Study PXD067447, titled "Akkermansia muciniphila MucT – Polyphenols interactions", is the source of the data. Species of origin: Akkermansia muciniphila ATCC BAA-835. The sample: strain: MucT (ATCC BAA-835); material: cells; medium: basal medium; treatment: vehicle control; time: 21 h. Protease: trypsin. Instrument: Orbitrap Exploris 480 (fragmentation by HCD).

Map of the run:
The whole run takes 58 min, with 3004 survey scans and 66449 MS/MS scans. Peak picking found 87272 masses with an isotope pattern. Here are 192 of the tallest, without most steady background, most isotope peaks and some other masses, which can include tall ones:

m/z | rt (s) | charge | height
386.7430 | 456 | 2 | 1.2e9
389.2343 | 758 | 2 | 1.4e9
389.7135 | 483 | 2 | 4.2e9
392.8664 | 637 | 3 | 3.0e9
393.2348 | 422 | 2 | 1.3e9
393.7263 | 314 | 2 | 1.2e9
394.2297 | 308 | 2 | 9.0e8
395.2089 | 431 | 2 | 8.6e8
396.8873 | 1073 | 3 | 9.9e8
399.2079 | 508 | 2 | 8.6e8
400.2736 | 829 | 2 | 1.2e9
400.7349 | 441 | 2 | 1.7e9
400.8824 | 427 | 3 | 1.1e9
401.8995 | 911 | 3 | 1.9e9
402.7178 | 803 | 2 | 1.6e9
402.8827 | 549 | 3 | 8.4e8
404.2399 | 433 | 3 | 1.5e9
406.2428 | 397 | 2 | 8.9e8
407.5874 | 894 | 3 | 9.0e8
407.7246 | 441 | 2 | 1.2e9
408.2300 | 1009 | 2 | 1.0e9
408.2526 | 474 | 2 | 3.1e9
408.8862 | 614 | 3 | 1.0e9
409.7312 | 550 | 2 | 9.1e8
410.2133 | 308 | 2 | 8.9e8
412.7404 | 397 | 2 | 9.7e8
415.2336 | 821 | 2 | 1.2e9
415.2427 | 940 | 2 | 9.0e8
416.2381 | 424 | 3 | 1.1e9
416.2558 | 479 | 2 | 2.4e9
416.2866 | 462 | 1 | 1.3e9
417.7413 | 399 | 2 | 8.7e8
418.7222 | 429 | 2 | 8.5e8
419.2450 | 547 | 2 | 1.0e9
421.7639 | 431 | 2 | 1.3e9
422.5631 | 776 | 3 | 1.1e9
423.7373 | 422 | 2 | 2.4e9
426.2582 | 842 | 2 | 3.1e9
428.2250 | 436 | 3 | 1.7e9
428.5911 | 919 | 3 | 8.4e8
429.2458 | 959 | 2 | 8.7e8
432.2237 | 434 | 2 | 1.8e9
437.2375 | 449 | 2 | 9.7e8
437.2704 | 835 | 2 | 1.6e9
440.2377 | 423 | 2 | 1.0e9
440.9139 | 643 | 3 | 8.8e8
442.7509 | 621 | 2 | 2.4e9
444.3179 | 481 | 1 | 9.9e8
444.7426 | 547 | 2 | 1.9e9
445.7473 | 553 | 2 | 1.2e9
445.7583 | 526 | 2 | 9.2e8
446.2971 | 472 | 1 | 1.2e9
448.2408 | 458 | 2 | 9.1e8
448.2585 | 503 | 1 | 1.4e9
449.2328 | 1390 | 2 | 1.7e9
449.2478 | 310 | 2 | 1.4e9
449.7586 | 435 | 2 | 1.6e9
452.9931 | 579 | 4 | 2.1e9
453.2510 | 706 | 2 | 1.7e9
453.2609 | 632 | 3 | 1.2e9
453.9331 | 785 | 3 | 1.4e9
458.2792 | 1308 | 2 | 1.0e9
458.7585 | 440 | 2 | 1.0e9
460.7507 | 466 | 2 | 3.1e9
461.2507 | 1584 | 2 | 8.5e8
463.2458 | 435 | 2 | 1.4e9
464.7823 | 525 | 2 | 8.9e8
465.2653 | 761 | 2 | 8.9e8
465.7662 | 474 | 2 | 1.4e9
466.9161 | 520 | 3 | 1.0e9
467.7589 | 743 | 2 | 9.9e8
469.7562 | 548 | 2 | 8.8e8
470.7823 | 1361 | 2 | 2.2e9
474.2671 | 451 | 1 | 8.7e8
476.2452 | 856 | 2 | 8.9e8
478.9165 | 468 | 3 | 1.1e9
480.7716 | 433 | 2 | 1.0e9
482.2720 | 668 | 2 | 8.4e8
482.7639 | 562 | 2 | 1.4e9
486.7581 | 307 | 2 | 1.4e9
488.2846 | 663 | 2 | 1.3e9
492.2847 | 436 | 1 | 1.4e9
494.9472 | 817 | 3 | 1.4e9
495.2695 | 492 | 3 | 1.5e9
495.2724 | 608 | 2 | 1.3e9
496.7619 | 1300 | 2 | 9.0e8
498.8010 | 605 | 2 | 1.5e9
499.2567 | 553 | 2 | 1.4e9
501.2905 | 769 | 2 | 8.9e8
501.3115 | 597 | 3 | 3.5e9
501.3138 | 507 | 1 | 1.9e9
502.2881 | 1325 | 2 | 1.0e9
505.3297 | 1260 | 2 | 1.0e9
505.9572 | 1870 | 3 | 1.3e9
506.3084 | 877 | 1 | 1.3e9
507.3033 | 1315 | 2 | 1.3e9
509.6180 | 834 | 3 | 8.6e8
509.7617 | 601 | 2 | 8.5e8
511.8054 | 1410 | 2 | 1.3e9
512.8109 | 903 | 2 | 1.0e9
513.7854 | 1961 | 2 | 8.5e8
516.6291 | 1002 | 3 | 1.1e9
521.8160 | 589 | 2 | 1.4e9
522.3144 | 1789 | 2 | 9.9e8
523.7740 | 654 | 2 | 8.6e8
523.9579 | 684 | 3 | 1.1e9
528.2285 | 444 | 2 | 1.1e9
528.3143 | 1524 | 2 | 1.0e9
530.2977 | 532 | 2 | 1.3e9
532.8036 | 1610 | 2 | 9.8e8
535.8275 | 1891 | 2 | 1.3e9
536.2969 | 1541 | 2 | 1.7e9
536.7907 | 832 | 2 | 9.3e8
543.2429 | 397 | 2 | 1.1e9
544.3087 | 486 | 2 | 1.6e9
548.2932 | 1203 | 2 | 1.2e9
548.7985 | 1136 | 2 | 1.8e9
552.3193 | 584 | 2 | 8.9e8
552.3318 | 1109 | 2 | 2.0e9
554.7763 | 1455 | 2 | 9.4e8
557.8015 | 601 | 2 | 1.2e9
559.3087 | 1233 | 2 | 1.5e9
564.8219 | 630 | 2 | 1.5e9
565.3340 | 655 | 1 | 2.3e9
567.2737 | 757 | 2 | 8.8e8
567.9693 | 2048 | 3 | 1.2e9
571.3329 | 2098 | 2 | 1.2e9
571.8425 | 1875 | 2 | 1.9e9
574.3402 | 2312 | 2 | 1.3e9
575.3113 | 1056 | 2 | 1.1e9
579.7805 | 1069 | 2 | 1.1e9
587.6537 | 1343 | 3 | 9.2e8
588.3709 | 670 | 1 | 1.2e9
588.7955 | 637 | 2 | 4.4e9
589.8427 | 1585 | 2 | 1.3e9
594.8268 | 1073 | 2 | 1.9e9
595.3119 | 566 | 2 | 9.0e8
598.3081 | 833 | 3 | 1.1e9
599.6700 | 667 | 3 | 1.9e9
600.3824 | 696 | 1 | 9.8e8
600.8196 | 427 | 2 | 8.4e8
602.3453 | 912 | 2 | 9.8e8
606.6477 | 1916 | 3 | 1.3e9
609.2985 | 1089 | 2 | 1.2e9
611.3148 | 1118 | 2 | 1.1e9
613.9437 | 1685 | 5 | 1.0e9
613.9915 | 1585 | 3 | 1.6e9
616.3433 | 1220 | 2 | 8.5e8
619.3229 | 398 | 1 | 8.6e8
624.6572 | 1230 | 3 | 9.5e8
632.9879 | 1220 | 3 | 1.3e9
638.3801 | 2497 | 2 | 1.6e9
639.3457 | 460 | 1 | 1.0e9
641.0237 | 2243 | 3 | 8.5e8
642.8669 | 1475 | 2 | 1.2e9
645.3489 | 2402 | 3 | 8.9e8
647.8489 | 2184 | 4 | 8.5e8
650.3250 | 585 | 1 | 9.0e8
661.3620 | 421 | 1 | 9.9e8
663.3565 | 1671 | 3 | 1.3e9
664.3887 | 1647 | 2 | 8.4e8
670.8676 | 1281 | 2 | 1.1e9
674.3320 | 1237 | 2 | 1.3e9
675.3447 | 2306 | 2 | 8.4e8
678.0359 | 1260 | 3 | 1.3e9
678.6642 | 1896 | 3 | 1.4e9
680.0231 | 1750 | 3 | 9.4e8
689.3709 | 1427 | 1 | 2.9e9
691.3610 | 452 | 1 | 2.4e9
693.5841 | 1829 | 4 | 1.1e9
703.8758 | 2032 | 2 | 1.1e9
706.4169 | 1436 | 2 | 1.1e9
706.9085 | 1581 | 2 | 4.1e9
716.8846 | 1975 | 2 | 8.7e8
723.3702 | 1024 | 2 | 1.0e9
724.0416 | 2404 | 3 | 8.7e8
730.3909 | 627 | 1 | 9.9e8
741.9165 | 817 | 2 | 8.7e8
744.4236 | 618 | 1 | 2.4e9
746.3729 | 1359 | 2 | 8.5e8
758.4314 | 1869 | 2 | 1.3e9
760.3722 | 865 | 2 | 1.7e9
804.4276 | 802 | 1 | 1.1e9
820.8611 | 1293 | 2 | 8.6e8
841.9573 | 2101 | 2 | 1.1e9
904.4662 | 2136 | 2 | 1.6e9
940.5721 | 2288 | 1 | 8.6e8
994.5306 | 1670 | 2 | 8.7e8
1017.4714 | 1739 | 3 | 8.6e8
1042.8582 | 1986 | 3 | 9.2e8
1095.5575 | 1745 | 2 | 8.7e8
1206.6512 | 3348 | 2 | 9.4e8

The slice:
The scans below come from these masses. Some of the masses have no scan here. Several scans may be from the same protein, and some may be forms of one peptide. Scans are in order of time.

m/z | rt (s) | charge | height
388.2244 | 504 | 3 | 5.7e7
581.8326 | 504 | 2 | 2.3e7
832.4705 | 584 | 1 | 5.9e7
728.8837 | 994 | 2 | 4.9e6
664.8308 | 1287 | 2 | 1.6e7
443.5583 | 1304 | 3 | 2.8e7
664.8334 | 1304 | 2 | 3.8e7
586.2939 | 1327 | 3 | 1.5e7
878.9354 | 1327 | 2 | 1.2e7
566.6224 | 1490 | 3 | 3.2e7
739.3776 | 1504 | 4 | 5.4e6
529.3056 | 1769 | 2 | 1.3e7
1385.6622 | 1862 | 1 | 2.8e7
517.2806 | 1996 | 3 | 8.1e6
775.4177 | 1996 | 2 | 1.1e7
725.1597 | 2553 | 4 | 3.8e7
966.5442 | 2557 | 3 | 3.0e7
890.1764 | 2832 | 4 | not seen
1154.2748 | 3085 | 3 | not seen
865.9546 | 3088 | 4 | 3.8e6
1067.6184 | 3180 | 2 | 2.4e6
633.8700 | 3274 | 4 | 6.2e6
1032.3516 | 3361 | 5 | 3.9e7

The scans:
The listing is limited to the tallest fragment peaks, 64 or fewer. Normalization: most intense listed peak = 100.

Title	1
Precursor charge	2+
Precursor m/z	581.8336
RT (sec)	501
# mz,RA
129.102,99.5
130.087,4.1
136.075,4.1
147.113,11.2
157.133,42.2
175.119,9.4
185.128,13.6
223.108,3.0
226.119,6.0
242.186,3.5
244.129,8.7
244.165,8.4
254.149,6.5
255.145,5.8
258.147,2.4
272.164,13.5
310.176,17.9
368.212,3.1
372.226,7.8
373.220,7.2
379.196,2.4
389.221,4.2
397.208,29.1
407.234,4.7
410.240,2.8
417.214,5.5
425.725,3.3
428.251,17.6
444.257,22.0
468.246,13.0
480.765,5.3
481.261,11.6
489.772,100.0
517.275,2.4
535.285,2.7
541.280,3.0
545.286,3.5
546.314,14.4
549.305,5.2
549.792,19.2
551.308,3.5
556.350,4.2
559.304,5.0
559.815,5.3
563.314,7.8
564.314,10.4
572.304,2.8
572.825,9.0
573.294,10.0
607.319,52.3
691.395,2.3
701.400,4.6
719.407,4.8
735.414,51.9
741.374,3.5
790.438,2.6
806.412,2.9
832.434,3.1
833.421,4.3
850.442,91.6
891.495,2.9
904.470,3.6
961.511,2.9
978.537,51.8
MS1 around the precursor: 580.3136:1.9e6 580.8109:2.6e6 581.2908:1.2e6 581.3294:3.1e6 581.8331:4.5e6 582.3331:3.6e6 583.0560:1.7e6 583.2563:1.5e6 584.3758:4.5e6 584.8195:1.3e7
Proposed peptides:
* AIKDKYATPR	very strong
From: DNA topoisomerase (ATP-hydrolyzing) (Amuc_1286, B2URM6)
Labelled peaks:
- 489.772: y8²⁺
- 850.442: y7
- 607.319: y5
- 735.414: y6
- 978.537: y8
- 157.133: a2
- 444.257: y4
- 428.251: b4
- 546.314: y9²⁺
- 185.128: b2
- 481.261: y8-NH3²⁺
- 175.119: y1
- 572.825: precursor-H2O²⁺
- 244.129: int. KD
- 372.226: int. KDK
- 373.220: y3
- 255.145: y2-NH3
- 417.214: y7-NH3²⁺
- 480.765: y8-H2O²⁺
- 719.407: b6
- 701.400: b6-H2O
- 833.421: y7-NH3
- 556.350: b5
- 136.075: immonium Y
- 242.186: int. IK
- 425.725: y7²⁺
- 368.212: y6²⁺
- 832.434: y7-H2O
- 961.511: y8-NH3
- 891.495: b8
- 410.240: b4-H2O
- 535.285: int. KDKY

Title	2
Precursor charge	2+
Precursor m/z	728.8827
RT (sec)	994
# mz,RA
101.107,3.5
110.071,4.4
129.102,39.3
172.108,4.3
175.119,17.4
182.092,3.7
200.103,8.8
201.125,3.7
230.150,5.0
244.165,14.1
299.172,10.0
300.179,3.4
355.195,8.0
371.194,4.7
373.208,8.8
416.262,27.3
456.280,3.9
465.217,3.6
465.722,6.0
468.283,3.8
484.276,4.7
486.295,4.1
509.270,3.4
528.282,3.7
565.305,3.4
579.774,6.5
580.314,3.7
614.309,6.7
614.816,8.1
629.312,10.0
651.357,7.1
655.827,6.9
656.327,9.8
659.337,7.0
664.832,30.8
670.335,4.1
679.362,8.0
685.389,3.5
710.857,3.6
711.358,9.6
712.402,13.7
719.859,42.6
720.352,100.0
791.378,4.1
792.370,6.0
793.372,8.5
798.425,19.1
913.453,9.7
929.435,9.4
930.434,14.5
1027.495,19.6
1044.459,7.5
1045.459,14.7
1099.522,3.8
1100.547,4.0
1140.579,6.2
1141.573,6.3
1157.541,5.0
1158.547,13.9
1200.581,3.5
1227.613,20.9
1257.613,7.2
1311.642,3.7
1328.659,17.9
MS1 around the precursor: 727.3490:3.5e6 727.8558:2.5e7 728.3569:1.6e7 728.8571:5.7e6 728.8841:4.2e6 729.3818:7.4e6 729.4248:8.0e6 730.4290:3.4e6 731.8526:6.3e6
Proposed peptides:
* KTSLNDFANYRK	very strong
From: DNA topoisomerase (ATP-hydrolyzing) (Amuc_1286, B2URM6)
Labelled peaks:
- 129.102: y1-H2O
- 664.832: y11²⁺
- 1227.613: y10
- 1027.495: y8
- 798.425: y6
- 1328.659: y11
- 299.172: b3-H2O
- 656.327: b11²⁺ M+1
- 913.453: y7
- 614.816: y10²⁺ M+1
- 651.357: y5
- 659.337: b6
- 655.827: b11²⁺
- 614.309: y10²⁺
- 1141.573: y9 M+1
- 1140.579: y9
- 230.150: b2
- 580.314: y4
- 1311.642: y11-NH3
- 101.107: a1

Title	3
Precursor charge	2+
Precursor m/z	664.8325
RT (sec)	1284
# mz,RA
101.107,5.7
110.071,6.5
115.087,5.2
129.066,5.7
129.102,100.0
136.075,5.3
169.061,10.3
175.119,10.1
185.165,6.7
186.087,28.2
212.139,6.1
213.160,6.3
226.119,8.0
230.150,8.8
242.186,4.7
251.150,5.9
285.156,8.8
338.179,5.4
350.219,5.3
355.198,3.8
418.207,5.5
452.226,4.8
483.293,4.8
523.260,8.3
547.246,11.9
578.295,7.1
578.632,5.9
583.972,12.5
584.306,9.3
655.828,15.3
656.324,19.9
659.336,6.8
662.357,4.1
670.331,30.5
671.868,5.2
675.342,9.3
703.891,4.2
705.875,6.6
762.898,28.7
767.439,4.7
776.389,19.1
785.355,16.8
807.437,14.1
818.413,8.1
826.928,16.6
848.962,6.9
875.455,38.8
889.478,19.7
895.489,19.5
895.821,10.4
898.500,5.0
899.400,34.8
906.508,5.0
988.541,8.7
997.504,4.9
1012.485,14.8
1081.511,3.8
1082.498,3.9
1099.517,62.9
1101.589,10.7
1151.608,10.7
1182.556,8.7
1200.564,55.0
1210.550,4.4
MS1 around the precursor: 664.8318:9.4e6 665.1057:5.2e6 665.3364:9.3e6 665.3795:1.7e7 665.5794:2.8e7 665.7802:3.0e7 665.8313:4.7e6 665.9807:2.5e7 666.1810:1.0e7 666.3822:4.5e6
Against scan 2, this peptide measures about 128.10 Da lighter. Shared peaks include scan 2's b2 and b6. Shifted by that mass: scan 2's y5 to 523.260 (y4 here), y6 to 670.331 (y5 here), y7 to 785.355 (y6 here), y8 to 899.400 (y7 here), y9 to 1012.485 (y8 here).
Proposed peptides:
* KTSLNDFANYR	very strong
From: DNA topoisomerase (ATP-hydrolyzing) (Amuc_1286, B2URM6)
Labelled peaks:
- 1099.517: y9
- 1200.564: y10
- 899.400: y7
- 670.331: y5
- 656.324: precursor-NH3²⁺
- 785.355: y6
- 655.828: precursor-H2O²⁺
- 1012.485: y8
- 175.119: y1
- 230.150: b2
- 1182.556: y10-H2O
- 523.260: y4
- 659.336: b6
- 212.139: b2-H2O
- 101.107: a1
- 338.179: y2
- 136.075: immonium Y
- 452.226: y3
- 1082.498: y9-NH3
- 1081.511: y9-H2O
Probably mixed in: GQVIIKPGTVKPHKNFKAEVYVLTKEEGGR (5+), giving b2 186.087, b3 285.156, y4 418.207, y5 547.246, y6 675.342, y7 776.389, y8 889.478, y9 988.541, y10 1151.608

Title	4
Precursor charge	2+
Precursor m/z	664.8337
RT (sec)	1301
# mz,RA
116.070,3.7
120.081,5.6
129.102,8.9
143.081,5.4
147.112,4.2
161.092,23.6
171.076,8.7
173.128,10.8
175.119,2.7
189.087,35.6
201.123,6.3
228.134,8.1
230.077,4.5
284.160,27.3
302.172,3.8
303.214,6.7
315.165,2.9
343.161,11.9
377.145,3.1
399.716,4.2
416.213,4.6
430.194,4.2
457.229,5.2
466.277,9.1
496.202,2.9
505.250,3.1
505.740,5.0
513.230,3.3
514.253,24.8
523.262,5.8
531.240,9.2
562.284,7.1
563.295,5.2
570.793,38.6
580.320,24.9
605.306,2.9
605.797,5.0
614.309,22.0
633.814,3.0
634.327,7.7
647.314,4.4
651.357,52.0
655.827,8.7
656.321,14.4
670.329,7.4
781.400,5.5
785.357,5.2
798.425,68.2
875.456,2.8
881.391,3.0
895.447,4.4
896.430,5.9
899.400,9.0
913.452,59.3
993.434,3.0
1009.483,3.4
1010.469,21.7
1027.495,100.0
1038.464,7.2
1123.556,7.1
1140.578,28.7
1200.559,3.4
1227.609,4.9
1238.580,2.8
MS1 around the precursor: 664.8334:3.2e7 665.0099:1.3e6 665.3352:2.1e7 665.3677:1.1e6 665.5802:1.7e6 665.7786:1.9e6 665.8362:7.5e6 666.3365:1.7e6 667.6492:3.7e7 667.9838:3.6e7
Against scan 2, the neutral mass is about 128.10 Da lighter. Shared peaks include scan 2's y4, y5, y6, y7, y8, y9, y10 and y10²⁺. Shifted by that mass: that scan's b6 to 531.240 (b5 here).
Proposed peptides:
* TSLNDFANYRK	very strong
From: DNA topoisomerase (ATP-hydrolyzing) (Amuc_1286, B2URM6)
Labelled peaks:
- 1027.495: y8
- 798.425: y6
- 913.452: y7
- 651.357: y5
- 570.793: y9²⁺
- 189.087: b2
- 1140.578: y9
- 284.160: b3-H2O
- 580.320: y4
- 514.253: y8²⁺
- 161.092: a2
- 614.309: y10²⁺
- 1010.469: y8-NH3
- 656.321: precursor-NH3²⁺
- 343.161: int. LND
- 173.128: int. SL-CO
- 531.240: b5
- 466.277: y3
- 129.102: y1-H2O
- 171.076: b2-H2O
- 655.827: precursor-H2O²⁺
- 228.134: int. LN
- 634.327: y5-NH3
- 562.284: y9-NH3²⁺
- 1123.556: y9-NH3
- 303.214: y2
- 201.123: int. SL
- 896.430: y7-NH3
- 120.081: immonium F
- 781.400: y6-NH3
- 563.295: y4-NH3
- 457.229: y7²⁺
- 605.797: y10-NH3²⁺
- 505.740: y8-NH3²⁺
- 1227.609: y10
- 416.213: b4
- 230.077: int. ND
- 895.447: y7-H2O
- 430.194: int. SLND
- 399.716: y6²⁺
- 147.112: y1
- 302.172: b3
- 1009.483: y8-H2O
- 513.230: b5-H2O
- 377.145: int. NDF
- 505.250: y8-H2O²⁺
- 315.165: int. SLN
- 605.306: y10-H2O²⁺

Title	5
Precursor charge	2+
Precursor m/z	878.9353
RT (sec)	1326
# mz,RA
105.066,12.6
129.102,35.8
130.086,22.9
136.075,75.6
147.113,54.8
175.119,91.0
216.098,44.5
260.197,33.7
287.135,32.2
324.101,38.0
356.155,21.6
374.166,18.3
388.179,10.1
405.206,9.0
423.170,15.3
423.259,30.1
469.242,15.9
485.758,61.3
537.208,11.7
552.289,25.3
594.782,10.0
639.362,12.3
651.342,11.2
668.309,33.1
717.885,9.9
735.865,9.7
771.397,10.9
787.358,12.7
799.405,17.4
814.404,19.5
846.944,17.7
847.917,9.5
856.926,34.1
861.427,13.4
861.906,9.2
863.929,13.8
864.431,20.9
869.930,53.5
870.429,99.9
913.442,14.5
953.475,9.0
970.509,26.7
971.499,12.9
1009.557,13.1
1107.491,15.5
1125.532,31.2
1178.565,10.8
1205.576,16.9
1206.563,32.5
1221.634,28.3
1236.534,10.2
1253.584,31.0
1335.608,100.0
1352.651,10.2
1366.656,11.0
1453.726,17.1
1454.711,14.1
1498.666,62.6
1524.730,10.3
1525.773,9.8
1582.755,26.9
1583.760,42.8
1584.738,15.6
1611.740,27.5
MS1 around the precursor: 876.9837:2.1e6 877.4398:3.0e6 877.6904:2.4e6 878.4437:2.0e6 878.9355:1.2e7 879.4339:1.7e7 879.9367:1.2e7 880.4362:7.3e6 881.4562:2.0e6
Proposed peptides:
* SQASIQGDRYVFTER	very strong
From: DNA topoisomerase (ATP-hydrolyzing) (Amuc_1286, B2URM6)
Labelled peaks:
- 1335.608: b12-NH3
- 870.429: precursor-NH3²⁺
- 175.119: y1
- 136.075: immonium Y
- 485.758: y7²⁺
- 869.930: precursor-H2O²⁺
- 216.098: b2
- 1583.760: b14 M+1
- 668.309: b12-NH3²⁺
- 287.135: b3
- 1125.532: y9-NH3
- 1253.584: y10-NH3
- 1582.755: b14
- 970.509: y7
- 552.289: y4
- 356.155: b4-H2O
- 814.404: y6
- 374.166: b4
- 1453.726: b13
- 1205.576: b11
- 469.242: b5-H2O
- 787.358: b8
- 651.342: y5
- 1366.656: y11-NH3
- 771.397: y13²⁺
- 1524.730: y13-NH3
- 1352.651: b12
- 388.179: y3-NH3
- 594.782: b11-NH3²⁺
- 735.865: y12²⁺
- 405.206: y3
- 953.475: y7-NH3

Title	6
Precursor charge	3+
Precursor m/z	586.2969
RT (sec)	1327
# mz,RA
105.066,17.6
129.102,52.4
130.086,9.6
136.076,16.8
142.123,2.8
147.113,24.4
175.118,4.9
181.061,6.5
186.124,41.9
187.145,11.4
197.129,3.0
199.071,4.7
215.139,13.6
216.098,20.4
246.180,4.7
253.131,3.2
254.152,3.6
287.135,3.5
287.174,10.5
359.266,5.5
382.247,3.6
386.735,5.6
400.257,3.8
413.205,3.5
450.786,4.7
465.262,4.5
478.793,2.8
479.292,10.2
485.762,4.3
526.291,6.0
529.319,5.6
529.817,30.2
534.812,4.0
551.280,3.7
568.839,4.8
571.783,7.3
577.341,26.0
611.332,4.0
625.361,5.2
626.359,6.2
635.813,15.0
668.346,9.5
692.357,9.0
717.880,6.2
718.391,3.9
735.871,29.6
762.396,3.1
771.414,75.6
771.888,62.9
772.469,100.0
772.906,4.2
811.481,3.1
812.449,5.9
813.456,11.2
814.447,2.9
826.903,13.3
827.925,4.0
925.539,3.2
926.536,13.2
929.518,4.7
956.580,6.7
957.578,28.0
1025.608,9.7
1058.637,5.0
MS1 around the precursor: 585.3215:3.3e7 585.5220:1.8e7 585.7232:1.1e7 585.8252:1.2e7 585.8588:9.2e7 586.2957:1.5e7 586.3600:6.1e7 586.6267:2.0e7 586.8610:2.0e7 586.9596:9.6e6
Same neutral mass as scan 5, in a different charge state and at about the same time. Shared peaks include scan 5's b2, b3, y1, y7²⁺ and y12²⁺.
Proposed peptides:
* SQASIQGDRYVFTER	strong
From: DNA topoisomerase (ATP-hydrolyzing) (Amuc_1286, B2URM6)
Labelled peaks:
- 735.871: y12²⁺
- 216.098: b2
- 136.076: immonium Y
- 635.813: y10²⁺
- 826.903: y14-NH3²⁺
- 692.357: y11²⁺
- 571.783: y9²⁺
- 175.118: y1
- 199.071: b2-NH3
- 485.762: y7²⁺
- 287.135: b3
Probably mixed in: LTGKPLSDLVK (2+), giving y1 147.113, b2 215.139, y2 246.180, y3 359.266, b4 400.257, b8 812.449, b9 925.539, y9 956.580

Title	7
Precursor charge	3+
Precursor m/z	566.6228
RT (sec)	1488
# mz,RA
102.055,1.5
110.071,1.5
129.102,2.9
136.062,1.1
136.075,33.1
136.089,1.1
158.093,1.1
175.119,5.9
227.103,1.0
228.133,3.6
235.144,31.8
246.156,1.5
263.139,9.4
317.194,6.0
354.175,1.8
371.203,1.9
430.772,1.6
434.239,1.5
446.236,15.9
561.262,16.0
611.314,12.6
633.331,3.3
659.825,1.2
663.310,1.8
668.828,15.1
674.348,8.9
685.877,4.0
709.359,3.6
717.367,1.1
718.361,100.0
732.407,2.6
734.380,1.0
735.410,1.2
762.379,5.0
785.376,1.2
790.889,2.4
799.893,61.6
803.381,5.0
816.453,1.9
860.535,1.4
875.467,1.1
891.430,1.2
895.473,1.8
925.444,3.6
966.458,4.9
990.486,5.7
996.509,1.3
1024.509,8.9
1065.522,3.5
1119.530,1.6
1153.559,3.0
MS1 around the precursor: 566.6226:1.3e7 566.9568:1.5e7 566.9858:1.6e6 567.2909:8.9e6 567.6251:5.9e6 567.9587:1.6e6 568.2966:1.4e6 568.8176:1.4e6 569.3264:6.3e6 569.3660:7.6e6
Proposed peptides:
* VYVDRVYEIDEAAR	very strong
From: DNA topoisomerase (ATP-hydrolyzing) (Amuc_1286, B2URM6)
Labelled peaks:
- 718.361: y12²⁺
- 799.893: y13²⁺
- 136.075: immonium Y
- 235.144: a2
- 561.262: y5
- 446.236: y4
- 668.828: y11²⁺
- 611.314: y10²⁺
- 263.139: b2
- 674.348: y6
- 1024.509: b8
- 317.194: y3
- 175.119: y1
- 803.381: y7
- 762.379: b13²⁺
- 966.458: y8
- 709.359: y12-H2O²⁺
- 1065.522: y9
- 633.331: b5
- 732.407: b6
- 790.889: y13-H2O²⁺
- 371.203: int. VDR
- 895.473: b7
- 246.156: y2
- 102.055: immonium E
- 996.509: a8
- 659.825: y11-H2O²⁺
- 785.376: y7-H2O
- 158.093: y1-NH3

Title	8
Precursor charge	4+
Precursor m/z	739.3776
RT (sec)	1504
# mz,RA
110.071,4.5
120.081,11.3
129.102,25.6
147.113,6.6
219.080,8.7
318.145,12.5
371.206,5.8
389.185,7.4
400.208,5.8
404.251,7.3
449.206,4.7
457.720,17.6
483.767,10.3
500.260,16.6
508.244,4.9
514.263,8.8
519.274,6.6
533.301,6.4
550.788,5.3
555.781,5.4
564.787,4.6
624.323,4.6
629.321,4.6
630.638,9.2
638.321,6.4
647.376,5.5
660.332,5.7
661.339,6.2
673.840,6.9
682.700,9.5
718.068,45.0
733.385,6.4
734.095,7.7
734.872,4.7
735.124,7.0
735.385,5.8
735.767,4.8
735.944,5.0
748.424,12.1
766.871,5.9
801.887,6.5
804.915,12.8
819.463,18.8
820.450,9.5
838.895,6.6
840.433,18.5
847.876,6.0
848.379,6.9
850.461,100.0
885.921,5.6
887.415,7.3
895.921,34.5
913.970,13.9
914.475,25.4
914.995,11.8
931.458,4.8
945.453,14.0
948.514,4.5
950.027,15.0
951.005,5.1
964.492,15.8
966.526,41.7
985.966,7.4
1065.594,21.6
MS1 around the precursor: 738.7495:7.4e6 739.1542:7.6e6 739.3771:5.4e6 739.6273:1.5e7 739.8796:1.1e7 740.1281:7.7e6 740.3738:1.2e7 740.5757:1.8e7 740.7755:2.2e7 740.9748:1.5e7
Proposed peptides:
* RVDEKGNDITFAEGSGNVVFATKDGTVK	very strong
From: DNA topoisomerase (ATP-hydrolyzing) (Amuc_1286, B2URM6)
Labelled peaks:
- 966.526: y9
- 895.921: b17²⁺
- 129.102: y1-H2O
- 914.475: y18²⁺ M+1
- 1065.594: y10
- 819.463: y8
- 840.433: y17²⁺
- 457.720: b8²⁺
- 964.492: y19²⁺
- 945.453: b18²⁺
- 913.970: y18²⁺
- 804.915: y16²⁺
- 748.424: y7
- 120.081: b2-NH3²⁺
- 483.767: y9²⁺
- 630.638: b18³⁺
- 514.263: b9²⁺
- 404.251: y4
- 735.124: precursor-NH3⁴⁺
- 673.840: b12²⁺
- 519.274: y5
- 147.113: y1
- 838.895: b16²⁺
- 533.301: y10²⁺
- 638.321: b11²⁺
- 766.871: b14²⁺
- 371.206: b3
- 400.208: b7²⁺
- 647.376: y6
- 555.781: b10-H2O²⁺
- 734.872: precursor-H2O⁴⁺
- 449.206: b8-NH3²⁺
- 629.321: b11-H2O²⁺
- 564.787: b10²⁺
- 948.514: y9-H2O

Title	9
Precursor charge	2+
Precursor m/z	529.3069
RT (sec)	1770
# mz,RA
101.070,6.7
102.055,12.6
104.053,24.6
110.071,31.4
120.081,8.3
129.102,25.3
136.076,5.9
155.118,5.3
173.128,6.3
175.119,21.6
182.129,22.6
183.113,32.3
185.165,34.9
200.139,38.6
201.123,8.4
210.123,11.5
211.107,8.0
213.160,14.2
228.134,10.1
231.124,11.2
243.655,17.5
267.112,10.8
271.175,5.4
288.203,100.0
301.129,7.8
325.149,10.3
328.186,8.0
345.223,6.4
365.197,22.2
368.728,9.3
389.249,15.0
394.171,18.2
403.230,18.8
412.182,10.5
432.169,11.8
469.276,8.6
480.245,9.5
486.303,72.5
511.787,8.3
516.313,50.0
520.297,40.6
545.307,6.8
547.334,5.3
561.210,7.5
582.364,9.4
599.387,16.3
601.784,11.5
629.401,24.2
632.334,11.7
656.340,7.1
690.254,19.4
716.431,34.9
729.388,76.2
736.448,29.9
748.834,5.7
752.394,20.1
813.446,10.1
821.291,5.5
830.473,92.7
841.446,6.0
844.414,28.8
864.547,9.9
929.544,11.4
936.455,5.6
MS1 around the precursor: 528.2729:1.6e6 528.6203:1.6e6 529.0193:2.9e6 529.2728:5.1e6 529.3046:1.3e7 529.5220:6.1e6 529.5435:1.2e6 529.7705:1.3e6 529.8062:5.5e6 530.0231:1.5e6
Proposed peptides:
* QVNSILDLR	very strong
From: DNA topoisomerase (ATP-hydrolyzing) (Amuc_1286, B2URM6)
Labelled peaks:
- 288.203: y2
- 830.473: y7
- 516.313: y4
- 520.297: precursor-H2O²⁺
- 200.139: a2
- 716.431: y6
- 183.113: int. SI-H2O
- 629.401: y5
- 175.119: y1
- 752.394: b7-H2O
- 403.230: y3
- 210.123: b2-H2O
- 929.544: y8
- 412.182: b4-NH3
- 325.149: b3-NH3
- 813.446: y7-NH3
- 228.134: b2
- 201.123: int. SI
- 211.107: b2-NH3
- 101.070: a1
- 173.128: int. SI-CO
- 271.175: y2-NH3
Probably mixed in: MYHEEMESLVKHIPTIR (4+), giving y3 389.249, b3 432.169, y4 486.303, b4 561.210, y5 599.387, b5 690.254, y6 736.448, b6 821.291

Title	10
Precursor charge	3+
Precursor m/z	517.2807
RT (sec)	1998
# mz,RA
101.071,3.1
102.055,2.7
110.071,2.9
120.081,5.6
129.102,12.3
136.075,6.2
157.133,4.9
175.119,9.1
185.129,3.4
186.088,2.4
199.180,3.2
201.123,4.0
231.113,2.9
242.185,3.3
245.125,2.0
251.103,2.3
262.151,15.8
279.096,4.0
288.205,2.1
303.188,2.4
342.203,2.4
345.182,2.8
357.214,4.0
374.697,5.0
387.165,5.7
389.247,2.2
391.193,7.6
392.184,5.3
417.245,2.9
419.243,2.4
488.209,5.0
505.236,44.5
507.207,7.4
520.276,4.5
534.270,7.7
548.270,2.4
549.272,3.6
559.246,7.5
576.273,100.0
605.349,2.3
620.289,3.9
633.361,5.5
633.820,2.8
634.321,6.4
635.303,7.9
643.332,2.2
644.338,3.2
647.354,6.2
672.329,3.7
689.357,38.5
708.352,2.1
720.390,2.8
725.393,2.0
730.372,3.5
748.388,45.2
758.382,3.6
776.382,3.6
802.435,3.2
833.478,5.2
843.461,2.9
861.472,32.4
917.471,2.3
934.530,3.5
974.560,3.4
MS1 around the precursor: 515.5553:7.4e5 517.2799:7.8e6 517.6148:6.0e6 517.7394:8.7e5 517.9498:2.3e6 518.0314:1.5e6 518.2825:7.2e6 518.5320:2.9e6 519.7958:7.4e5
Proposed peptides:
* IKDYLDILANESR	very strong
From: DNA topoisomerase (ATP-hydrolyzing) (Amuc_1286, B2URM6)
Labelled peaks:
- 576.273: y5
- 748.388: b6
- 505.236: y4
- 689.357: y6
- 861.472: b7
- 262.151: y2
- 175.119: y1
- 391.193: y3
- 559.246: y5-NH3
- 507.207: int. DYLD
- 136.075: immonium Y
- 633.361: b5
- 392.184: int. DYL
- 833.478: a7
- 488.209: y4-NH3
- 374.697: b6²⁺
- 157.133: int. LA-CO
- 520.276: b4
- 357.214: b3
- 279.096: int. DY
- 672.329: y6-NH3
- 730.372: b6-H2O
- 974.560: b8
- 185.129: int. LA
- 242.185: b2
- 802.435: y7
- 843.461: b7-H2O
- 720.390: a6
- 345.182: y6²⁺
- 102.055: immonium E
- 342.203: int. LDI
- 186.088: int. AN
- 251.103: int. DY-CO
- 917.471: y8
- 245.125: y2-NH3

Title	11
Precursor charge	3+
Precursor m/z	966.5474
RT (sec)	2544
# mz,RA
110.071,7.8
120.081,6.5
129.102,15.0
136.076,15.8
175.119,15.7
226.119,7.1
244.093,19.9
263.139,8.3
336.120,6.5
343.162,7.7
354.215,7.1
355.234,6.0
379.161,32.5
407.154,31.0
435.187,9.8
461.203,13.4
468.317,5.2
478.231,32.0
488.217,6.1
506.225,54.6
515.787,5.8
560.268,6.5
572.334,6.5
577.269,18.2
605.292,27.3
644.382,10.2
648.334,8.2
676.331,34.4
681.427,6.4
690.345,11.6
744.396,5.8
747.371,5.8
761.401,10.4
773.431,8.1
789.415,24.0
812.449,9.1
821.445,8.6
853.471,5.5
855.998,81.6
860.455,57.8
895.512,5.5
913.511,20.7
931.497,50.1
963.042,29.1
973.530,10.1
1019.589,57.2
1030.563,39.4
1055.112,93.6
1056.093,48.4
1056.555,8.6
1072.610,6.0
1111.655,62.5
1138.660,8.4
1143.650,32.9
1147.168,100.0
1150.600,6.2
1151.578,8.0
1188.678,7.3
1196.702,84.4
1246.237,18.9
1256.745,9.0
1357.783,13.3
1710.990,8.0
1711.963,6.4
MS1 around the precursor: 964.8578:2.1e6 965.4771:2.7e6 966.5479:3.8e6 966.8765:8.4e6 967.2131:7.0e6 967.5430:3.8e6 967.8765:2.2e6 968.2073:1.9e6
Proposed peptides:
* AGDYVVALAIVDPQKTLLVASENGLGKR	strong
From: DNA topoisomerase (ATP-hydrolyzing) (Amuc_1286, B2URM6)
Labelled peaks:
- 1147.168: y22²⁺
- 1055.112: y20²⁺
- 1196.702: y23²⁺
- 855.998: y16²⁺
- 1111.655: y21²⁺
- 860.455: b9
- 1019.589: b20²⁺
- 506.225: b5
- 931.497: y9
- 1030.563: y10
- 676.331: b7
- 1143.650: y11
- 379.161: a4
- 478.231: a5
- 407.154: b4
- 963.042: y18²⁺
- 605.292: b6
- 789.415: b8
- 913.511: y17²⁺
- 244.093: b3
- 1246.237: y24²⁺
- 136.076: immonium Y
- 175.119: y1
- 1357.783: y13
- 644.382: y6
- 973.530: b10
- 435.187: int. GDYV
- 812.449: b16-H2O²⁺
- 1256.745: y12
- 821.445: b16²⁺
- 1138.660: y22-NH3²⁺
- 263.139: int. YV
- 648.334: a7
- 773.431: y7
- 1710.990: y16
- 354.215: int. PQK
- 226.119: int. PQ
- 572.334: y11²⁺
- 336.120: int. GDY
- 681.427: int. PQKTLL
- 488.217: b5-H2O
- 1072.610: b11
- 355.234: int. VALA
- 515.787: y10²⁺

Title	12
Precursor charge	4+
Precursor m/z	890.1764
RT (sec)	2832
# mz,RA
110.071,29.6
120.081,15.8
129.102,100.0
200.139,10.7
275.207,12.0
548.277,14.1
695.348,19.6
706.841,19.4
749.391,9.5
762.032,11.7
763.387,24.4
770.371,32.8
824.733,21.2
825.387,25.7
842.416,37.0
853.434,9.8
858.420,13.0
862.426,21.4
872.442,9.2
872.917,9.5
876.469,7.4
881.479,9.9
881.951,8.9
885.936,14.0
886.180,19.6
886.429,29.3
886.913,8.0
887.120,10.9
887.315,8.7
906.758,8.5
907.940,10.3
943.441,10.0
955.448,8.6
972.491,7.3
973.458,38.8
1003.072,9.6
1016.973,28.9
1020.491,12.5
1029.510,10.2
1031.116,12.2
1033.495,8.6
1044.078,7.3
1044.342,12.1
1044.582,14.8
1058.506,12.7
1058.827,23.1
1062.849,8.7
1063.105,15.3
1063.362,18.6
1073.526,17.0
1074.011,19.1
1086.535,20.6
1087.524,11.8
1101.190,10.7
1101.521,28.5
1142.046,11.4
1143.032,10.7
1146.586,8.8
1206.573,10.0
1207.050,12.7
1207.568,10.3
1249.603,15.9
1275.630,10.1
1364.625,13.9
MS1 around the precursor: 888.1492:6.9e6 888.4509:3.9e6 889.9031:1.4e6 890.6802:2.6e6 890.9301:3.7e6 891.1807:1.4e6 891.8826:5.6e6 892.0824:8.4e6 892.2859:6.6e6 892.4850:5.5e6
Proposed peptides:
* GAKKDAEADFIEHLFAAQNHDYLMFFTNTGR	very strong
From: DNA topoisomerase (ATP-hydrolyzing) (Amuc_1286, B2URM6)
Labelled peaks:
- 973.458: y8
- 842.416: y7
- 770.371: b21³⁺
- 110.071: immonium H
- 886.429: b9
- 1016.973: y17²⁺
- 1101.521: y28³⁺ M+1
- 825.387: y7-NH3
- 763.387: b14²⁺
- 862.426: b23³⁺
- 824.733: b22³⁺
- 1086.535: y9
- 695.348: y6
- 886.180: precursor-NH3⁴⁺ M+1
- 706.841: b13²⁺
- 1073.526: y18²⁺
- 1249.603: y10
- 120.081: b3-H2O²⁺
- 548.277: y5
- 885.936: precursor-NH3⁴⁺
- 1364.625: y11
- 1058.506: y27³⁺
- 1020.491: b19-NH3²⁺
- 1142.046: y19²⁺
- 200.139: int. AK
- 1101.190: y28³⁺
- 907.940: b17²⁺
- 1275.630: b12
- 943.441: y16²⁺
- 1206.573: y20²⁺
- 872.442: b16²⁺
- 1146.586: b11
- 1033.495: b10
- 955.448: y8-H2O

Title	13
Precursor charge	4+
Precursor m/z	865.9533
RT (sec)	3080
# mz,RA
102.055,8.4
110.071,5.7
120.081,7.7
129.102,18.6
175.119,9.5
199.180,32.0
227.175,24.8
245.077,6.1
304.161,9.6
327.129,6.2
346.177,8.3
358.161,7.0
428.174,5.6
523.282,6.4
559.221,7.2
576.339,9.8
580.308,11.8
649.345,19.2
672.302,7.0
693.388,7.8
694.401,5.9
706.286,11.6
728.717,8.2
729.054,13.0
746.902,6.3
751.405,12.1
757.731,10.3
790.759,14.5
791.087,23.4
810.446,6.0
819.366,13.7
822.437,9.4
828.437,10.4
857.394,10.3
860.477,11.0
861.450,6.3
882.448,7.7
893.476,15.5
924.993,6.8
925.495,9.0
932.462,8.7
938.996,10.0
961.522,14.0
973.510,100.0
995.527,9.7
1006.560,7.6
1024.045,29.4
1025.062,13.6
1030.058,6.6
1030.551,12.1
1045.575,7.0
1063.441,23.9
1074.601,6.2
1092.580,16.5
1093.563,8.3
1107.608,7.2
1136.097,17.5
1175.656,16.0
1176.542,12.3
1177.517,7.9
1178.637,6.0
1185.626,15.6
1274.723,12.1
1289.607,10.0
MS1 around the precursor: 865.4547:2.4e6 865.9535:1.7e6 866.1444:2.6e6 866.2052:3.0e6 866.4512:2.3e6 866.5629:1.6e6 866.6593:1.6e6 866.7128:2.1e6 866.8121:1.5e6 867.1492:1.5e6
Proposed peptides:
* IIPFSGDMAIEDLIPNDTMIVTITHSGYIKR	strong
From: DNA topoisomerase (ATP-hydrolyzing) (Amuc_1286, B2URM6)
Labelled peaks:
- 973.510: y17²⁺
- 199.180: a2
- 227.175: b2
- 649.345: y17³⁺
- 1175.656: y10
- 961.522: y8
- 1030.551: y18²⁺ M+1
- 1274.723: y11
- 751.405: y13-NH3²⁺
- 860.477: y7
- 1289.607: b12
- 175.119: y1
- 925.495: y16²⁺ M+1
- 932.462: b9
- 102.055: immonium E
- 346.177: int. TMI
- 120.081: immonium F
- 559.221: int. PNDTM
- 672.302: int. PNDTMI
- 358.161: int. IED
- 924.993: y16²⁺
- 1030.058: y18²⁺
- 861.450: precursor-H2O⁴⁺
- 327.129: int. PND
- 1074.601: y9
- 810.446: y14²⁺
- 694.401: y12²⁺
- 110.071: immonium H
- 428.174: int. PNDT
Probably mixed in: YTVLVVGSGLAGASAAATLAELGYNVK (3+), giving b5 576.339, y5 580.308, y6 693.388, y7 822.437, y8 893.476, y9 1006.560, y10 1107.608, y11 1178.637

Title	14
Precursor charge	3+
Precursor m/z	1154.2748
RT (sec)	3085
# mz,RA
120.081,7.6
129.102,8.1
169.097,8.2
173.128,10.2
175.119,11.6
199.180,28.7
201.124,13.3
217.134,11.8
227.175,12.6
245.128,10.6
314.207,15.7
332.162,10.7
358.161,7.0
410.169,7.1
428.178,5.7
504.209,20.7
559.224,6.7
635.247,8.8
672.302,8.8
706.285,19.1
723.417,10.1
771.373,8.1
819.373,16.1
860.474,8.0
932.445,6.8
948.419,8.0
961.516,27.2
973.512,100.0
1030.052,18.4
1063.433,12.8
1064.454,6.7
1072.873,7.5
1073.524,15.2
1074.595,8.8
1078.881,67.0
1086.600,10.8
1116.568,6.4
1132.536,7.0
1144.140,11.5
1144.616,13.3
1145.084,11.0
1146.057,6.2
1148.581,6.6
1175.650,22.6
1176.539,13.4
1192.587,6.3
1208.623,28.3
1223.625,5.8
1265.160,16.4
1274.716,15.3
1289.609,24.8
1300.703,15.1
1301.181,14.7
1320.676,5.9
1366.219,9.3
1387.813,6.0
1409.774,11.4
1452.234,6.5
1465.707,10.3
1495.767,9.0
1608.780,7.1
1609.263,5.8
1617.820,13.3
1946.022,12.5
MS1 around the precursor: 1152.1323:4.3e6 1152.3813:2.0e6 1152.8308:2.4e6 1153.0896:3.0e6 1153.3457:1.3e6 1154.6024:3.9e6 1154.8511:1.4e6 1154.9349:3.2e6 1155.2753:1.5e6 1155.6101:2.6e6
Same neutral mass as scan 13, at another charge and at about the same time. The peaks in common include that scan's y1, y7, y8, y9, y10, y11, y17²⁺ and y18²⁺.
Proposed peptides:
* IIPFSGDMAIEDLIPNDTMIVTITHSGYIKR	strong
From: DNA topoisomerase (ATP-hydrolyzing) (Amuc_1286, B2URM6)
Labelled peaks:
- 973.512: y17²⁺
- 1078.881: y29³⁺
- 199.180: a2
- 1208.623: y21²⁺
- 961.516: y8
- 1289.609: b12
- 1175.650: y10
- 504.209: int. PFSGD
- 1030.052: y18²⁺
- 1265.160: y22²⁺
- 314.207: int. IVT
- 1274.716: y11
- 1300.703: y23²⁺
- 1617.820: y29²⁺
- 201.124: int. VT
- 227.175: b2
- 1946.022: y17
- 217.134: int. PF-CO
- 175.119: y1
- 1086.600: y19²⁺
- 332.162: int. PFS
- 245.128: int. PF
- 173.128: int. VT-CO
- 723.417: y6
- 1366.219: y24²⁺
- 1495.767: y27²⁺
- 672.302: int. PNDTMI
- 1074.595: y9
- 635.247: int. PFSGDM
- 860.474: y7
- 120.081: immonium F
- 1608.780: y29-H2O²⁺
- 358.161: int. IED
- 932.445: b9
- 1148.581: precursor-NH3³⁺
- 1452.234: y26²⁺
- 1116.568: y30³⁺
- 1387.813: y12
- 428.178: int. PNDT

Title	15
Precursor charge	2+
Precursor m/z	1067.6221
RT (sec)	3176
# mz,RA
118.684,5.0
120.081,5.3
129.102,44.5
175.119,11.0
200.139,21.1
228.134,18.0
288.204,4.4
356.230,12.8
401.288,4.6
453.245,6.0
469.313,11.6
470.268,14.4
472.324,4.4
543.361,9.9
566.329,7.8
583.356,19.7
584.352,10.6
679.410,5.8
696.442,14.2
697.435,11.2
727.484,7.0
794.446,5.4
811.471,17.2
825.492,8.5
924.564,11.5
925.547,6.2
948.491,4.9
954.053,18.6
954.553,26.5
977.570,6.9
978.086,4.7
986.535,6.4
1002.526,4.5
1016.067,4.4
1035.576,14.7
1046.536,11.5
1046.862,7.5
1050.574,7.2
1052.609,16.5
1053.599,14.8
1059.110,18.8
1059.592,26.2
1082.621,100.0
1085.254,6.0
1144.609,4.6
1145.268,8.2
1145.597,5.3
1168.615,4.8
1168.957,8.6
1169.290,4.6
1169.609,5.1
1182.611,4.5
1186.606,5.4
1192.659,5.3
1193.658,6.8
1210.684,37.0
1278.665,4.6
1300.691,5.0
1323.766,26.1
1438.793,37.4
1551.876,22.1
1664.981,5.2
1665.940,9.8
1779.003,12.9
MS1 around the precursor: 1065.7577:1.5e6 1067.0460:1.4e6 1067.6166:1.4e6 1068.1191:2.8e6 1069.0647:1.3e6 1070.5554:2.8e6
Proposed peptides:
* NIKNLLDLQPEEAIAAILR	strong
From: DNA topoisomerase (ATP-hydrolyzing) (Amuc_1286, B2URM6)
Labelled peaks:
- 1082.621: y10
- 1438.793: y13
- 1210.684: y11
- 954.553: y17²⁺ M+1
- 1323.766: y12
- 1551.876: y14
- 200.139: a2
- 583.356: b5
- 1059.110: precursor-NH3²⁺
- 954.053: y17²⁺
- 228.134: b2
- 811.471: b7
- 1052.609: b9
- 1035.576: b9-NH3
- 470.268: b4
- 696.442: b6
- 1779.003: y16
- 356.230: b3
- 469.313: int. IKNL
- 175.119: y1
- 543.361: y5
- 566.329: b5-NH3
- 727.484: y7
- 1193.658: y11-NH3
- 453.245: b4-NH3
- 679.410: b6-NH3
- 794.446: b7-NH3
- 1192.659: y11-H2O
- 401.288: y3
- 288.204: y2
- 472.324: y4

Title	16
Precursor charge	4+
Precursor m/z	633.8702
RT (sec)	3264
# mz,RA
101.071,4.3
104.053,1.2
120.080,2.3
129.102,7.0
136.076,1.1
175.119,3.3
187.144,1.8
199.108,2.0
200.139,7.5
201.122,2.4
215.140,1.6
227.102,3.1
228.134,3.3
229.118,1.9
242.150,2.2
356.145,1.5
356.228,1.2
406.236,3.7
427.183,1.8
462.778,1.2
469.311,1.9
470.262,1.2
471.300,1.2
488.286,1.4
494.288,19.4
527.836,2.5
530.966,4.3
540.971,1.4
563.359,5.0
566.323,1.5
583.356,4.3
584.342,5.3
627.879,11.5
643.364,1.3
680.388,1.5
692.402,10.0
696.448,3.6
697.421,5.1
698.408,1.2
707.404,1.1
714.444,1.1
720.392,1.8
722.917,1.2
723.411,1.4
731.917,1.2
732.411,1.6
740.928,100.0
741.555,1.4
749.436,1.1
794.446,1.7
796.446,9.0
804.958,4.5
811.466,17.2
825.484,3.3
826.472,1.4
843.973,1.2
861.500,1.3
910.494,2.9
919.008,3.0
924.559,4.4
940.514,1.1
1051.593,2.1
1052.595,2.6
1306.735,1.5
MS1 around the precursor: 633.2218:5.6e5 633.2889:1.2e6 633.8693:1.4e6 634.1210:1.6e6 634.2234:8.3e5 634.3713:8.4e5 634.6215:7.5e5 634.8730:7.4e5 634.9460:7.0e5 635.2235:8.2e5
Relative to scan 15, the neutral mass is about 398.22 Da heavier. Recurring here: scan 15's b2, b3, b5, b6, b7, b9 and y1.
Proposed peptides:
* NIKNLLDLQPEEAIAAILRLER	very strong
From: DNA topoisomerase (ATP-hydrolyzing) (Amuc_1286, B2URM6)
Labelled peaks:
- 740.928: y13²⁺
- 494.288: y13³⁺
- 811.466: b7
- 627.879: y11²⁺
- 692.402: y12²⁺
- 796.446: b14²⁺
- 200.139: a2
- 563.359: y10²⁺
- 804.958: y14²⁺
- 924.559: b8
- 101.071: immonium Q
- 583.356: b5
- 406.236: b7²⁺
- 696.448: b6
- 175.119: y1
- 228.134: b2
- 227.102: int. PE
- 919.008: y16²⁺
- 910.494: y16-NH3²⁺
- 1052.595: b9
- 527.836: y9²⁺
- 201.122: int. LD-CO
- 242.150: int. LQ
- 199.108: int. PE-CO
- 229.118: int. LD
- 469.311: int. IKNL
- 427.183: int. PEEA
- 794.446: b7-NH3
- 732.411: y13-NH3²⁺
- 566.323: b5-NH3
- 356.145: int. PEE
- 861.500: y15²⁺
- 470.262: int. LDLQ
- 356.228: b3
- 471.300: y8²⁺
- 731.917: y13-H2O²⁺
- 462.778: b8²⁺

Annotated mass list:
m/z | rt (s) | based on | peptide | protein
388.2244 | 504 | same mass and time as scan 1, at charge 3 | AIKDKYATPR | DNA topoisomerase (ATP-hydrolyzing) (B2URM6)
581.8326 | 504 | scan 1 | AIKDKYATPR | DNA topoisomerase (ATP-hydrolyzing) (B2URM6)
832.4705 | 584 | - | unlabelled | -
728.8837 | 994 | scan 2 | KTSLNDFANYRK | DNA topoisomerase (ATP-hydrolyzing) (B2URM6)
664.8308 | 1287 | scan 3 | KTSLNDFANYR | DNA topoisomerase (ATP-hydrolyzing) (B2URM6)
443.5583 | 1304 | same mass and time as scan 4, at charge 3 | TSLNDFANYRK | DNA topoisomerase (ATP-hydrolyzing) (B2URM6)
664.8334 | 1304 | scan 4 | TSLNDFANYRK | DNA topoisomerase (ATP-hydrolyzing) (B2URM6)
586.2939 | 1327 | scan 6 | SQASIQGDRYVFTER | DNA topoisomerase (ATP-hydrolyzing) (B2URM6)
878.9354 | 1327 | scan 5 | SQASIQGDRYVFTER | DNA topoisomerase (ATP-hydrolyzing) (B2URM6)
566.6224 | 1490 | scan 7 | VYVDRVYEIDEAAR | DNA topoisomerase (ATP-hydrolyzing) (B2URM6)
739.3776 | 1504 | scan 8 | RVDEKGNDITFAEGSGNVVFATKDGTVK | DNA topoisomerase (ATP-hydrolyzing) (B2URM6)
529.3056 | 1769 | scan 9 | QVNSILDLR | DNA topoisomerase (ATP-hydrolyzing) (B2URM6)
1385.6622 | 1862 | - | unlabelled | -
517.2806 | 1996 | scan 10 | IKDYLDILANESR | DNA topoisomerase (ATP-hydrolyzing) (B2URM6)
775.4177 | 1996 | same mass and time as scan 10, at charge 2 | IKDYLDILANESR | DNA topoisomerase (ATP-hydrolyzing) (B2URM6)
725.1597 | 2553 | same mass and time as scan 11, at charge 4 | AGDYVVALAIVDPQKTLLVASENGLGKR | DNA topoisomerase (ATP-hydrolyzing) (B2URM6)
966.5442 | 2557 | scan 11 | AGDYVVALAIVDPQKTLLVASENGLGKR | DNA topoisomerase (ATP-hydrolyzing) (B2URM6)
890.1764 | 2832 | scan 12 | GAKKDAEADFIEHLFAAQNHDYLMFFTNTGR | DNA topoisomerase (ATP-hydrolyzing) (B2URM6)
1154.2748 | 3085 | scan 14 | IIPFSGDMAIEDLIPNDTMIVTITHSGYIKR | DNA topoisomerase (ATP-hydrolyzing) (B2URM6)
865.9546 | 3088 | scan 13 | IIPFSGDMAIEDLIPNDTMIVTITHSGYIKR | DNA topoisomerase (ATP-hydrolyzing) (B2URM6)
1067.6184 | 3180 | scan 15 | NIKNLLDLQPEEAIAAILR | DNA topoisomerase (ATP-hydrolyzing) (B2URM6)
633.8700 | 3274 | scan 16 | NIKNLLDLQPEEAIAAILRLER | DNA topoisomerase (ATP-hydrolyzing) (B2URM6)
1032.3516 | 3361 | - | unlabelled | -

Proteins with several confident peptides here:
- Scans 1, 2, 3, 4, 5, 6, 7, 8, 9, 10, 11, 12, 13, 14, 15 and 16: 14 peptides of DNA topoisomerase (ATP-hydrolyzing) (Amuc_1286, B2URM6). These scans cover residues 425-448, 471-483, 494-503, 507-537, 560-604, 610-671 and 731-758 of its 873 residues.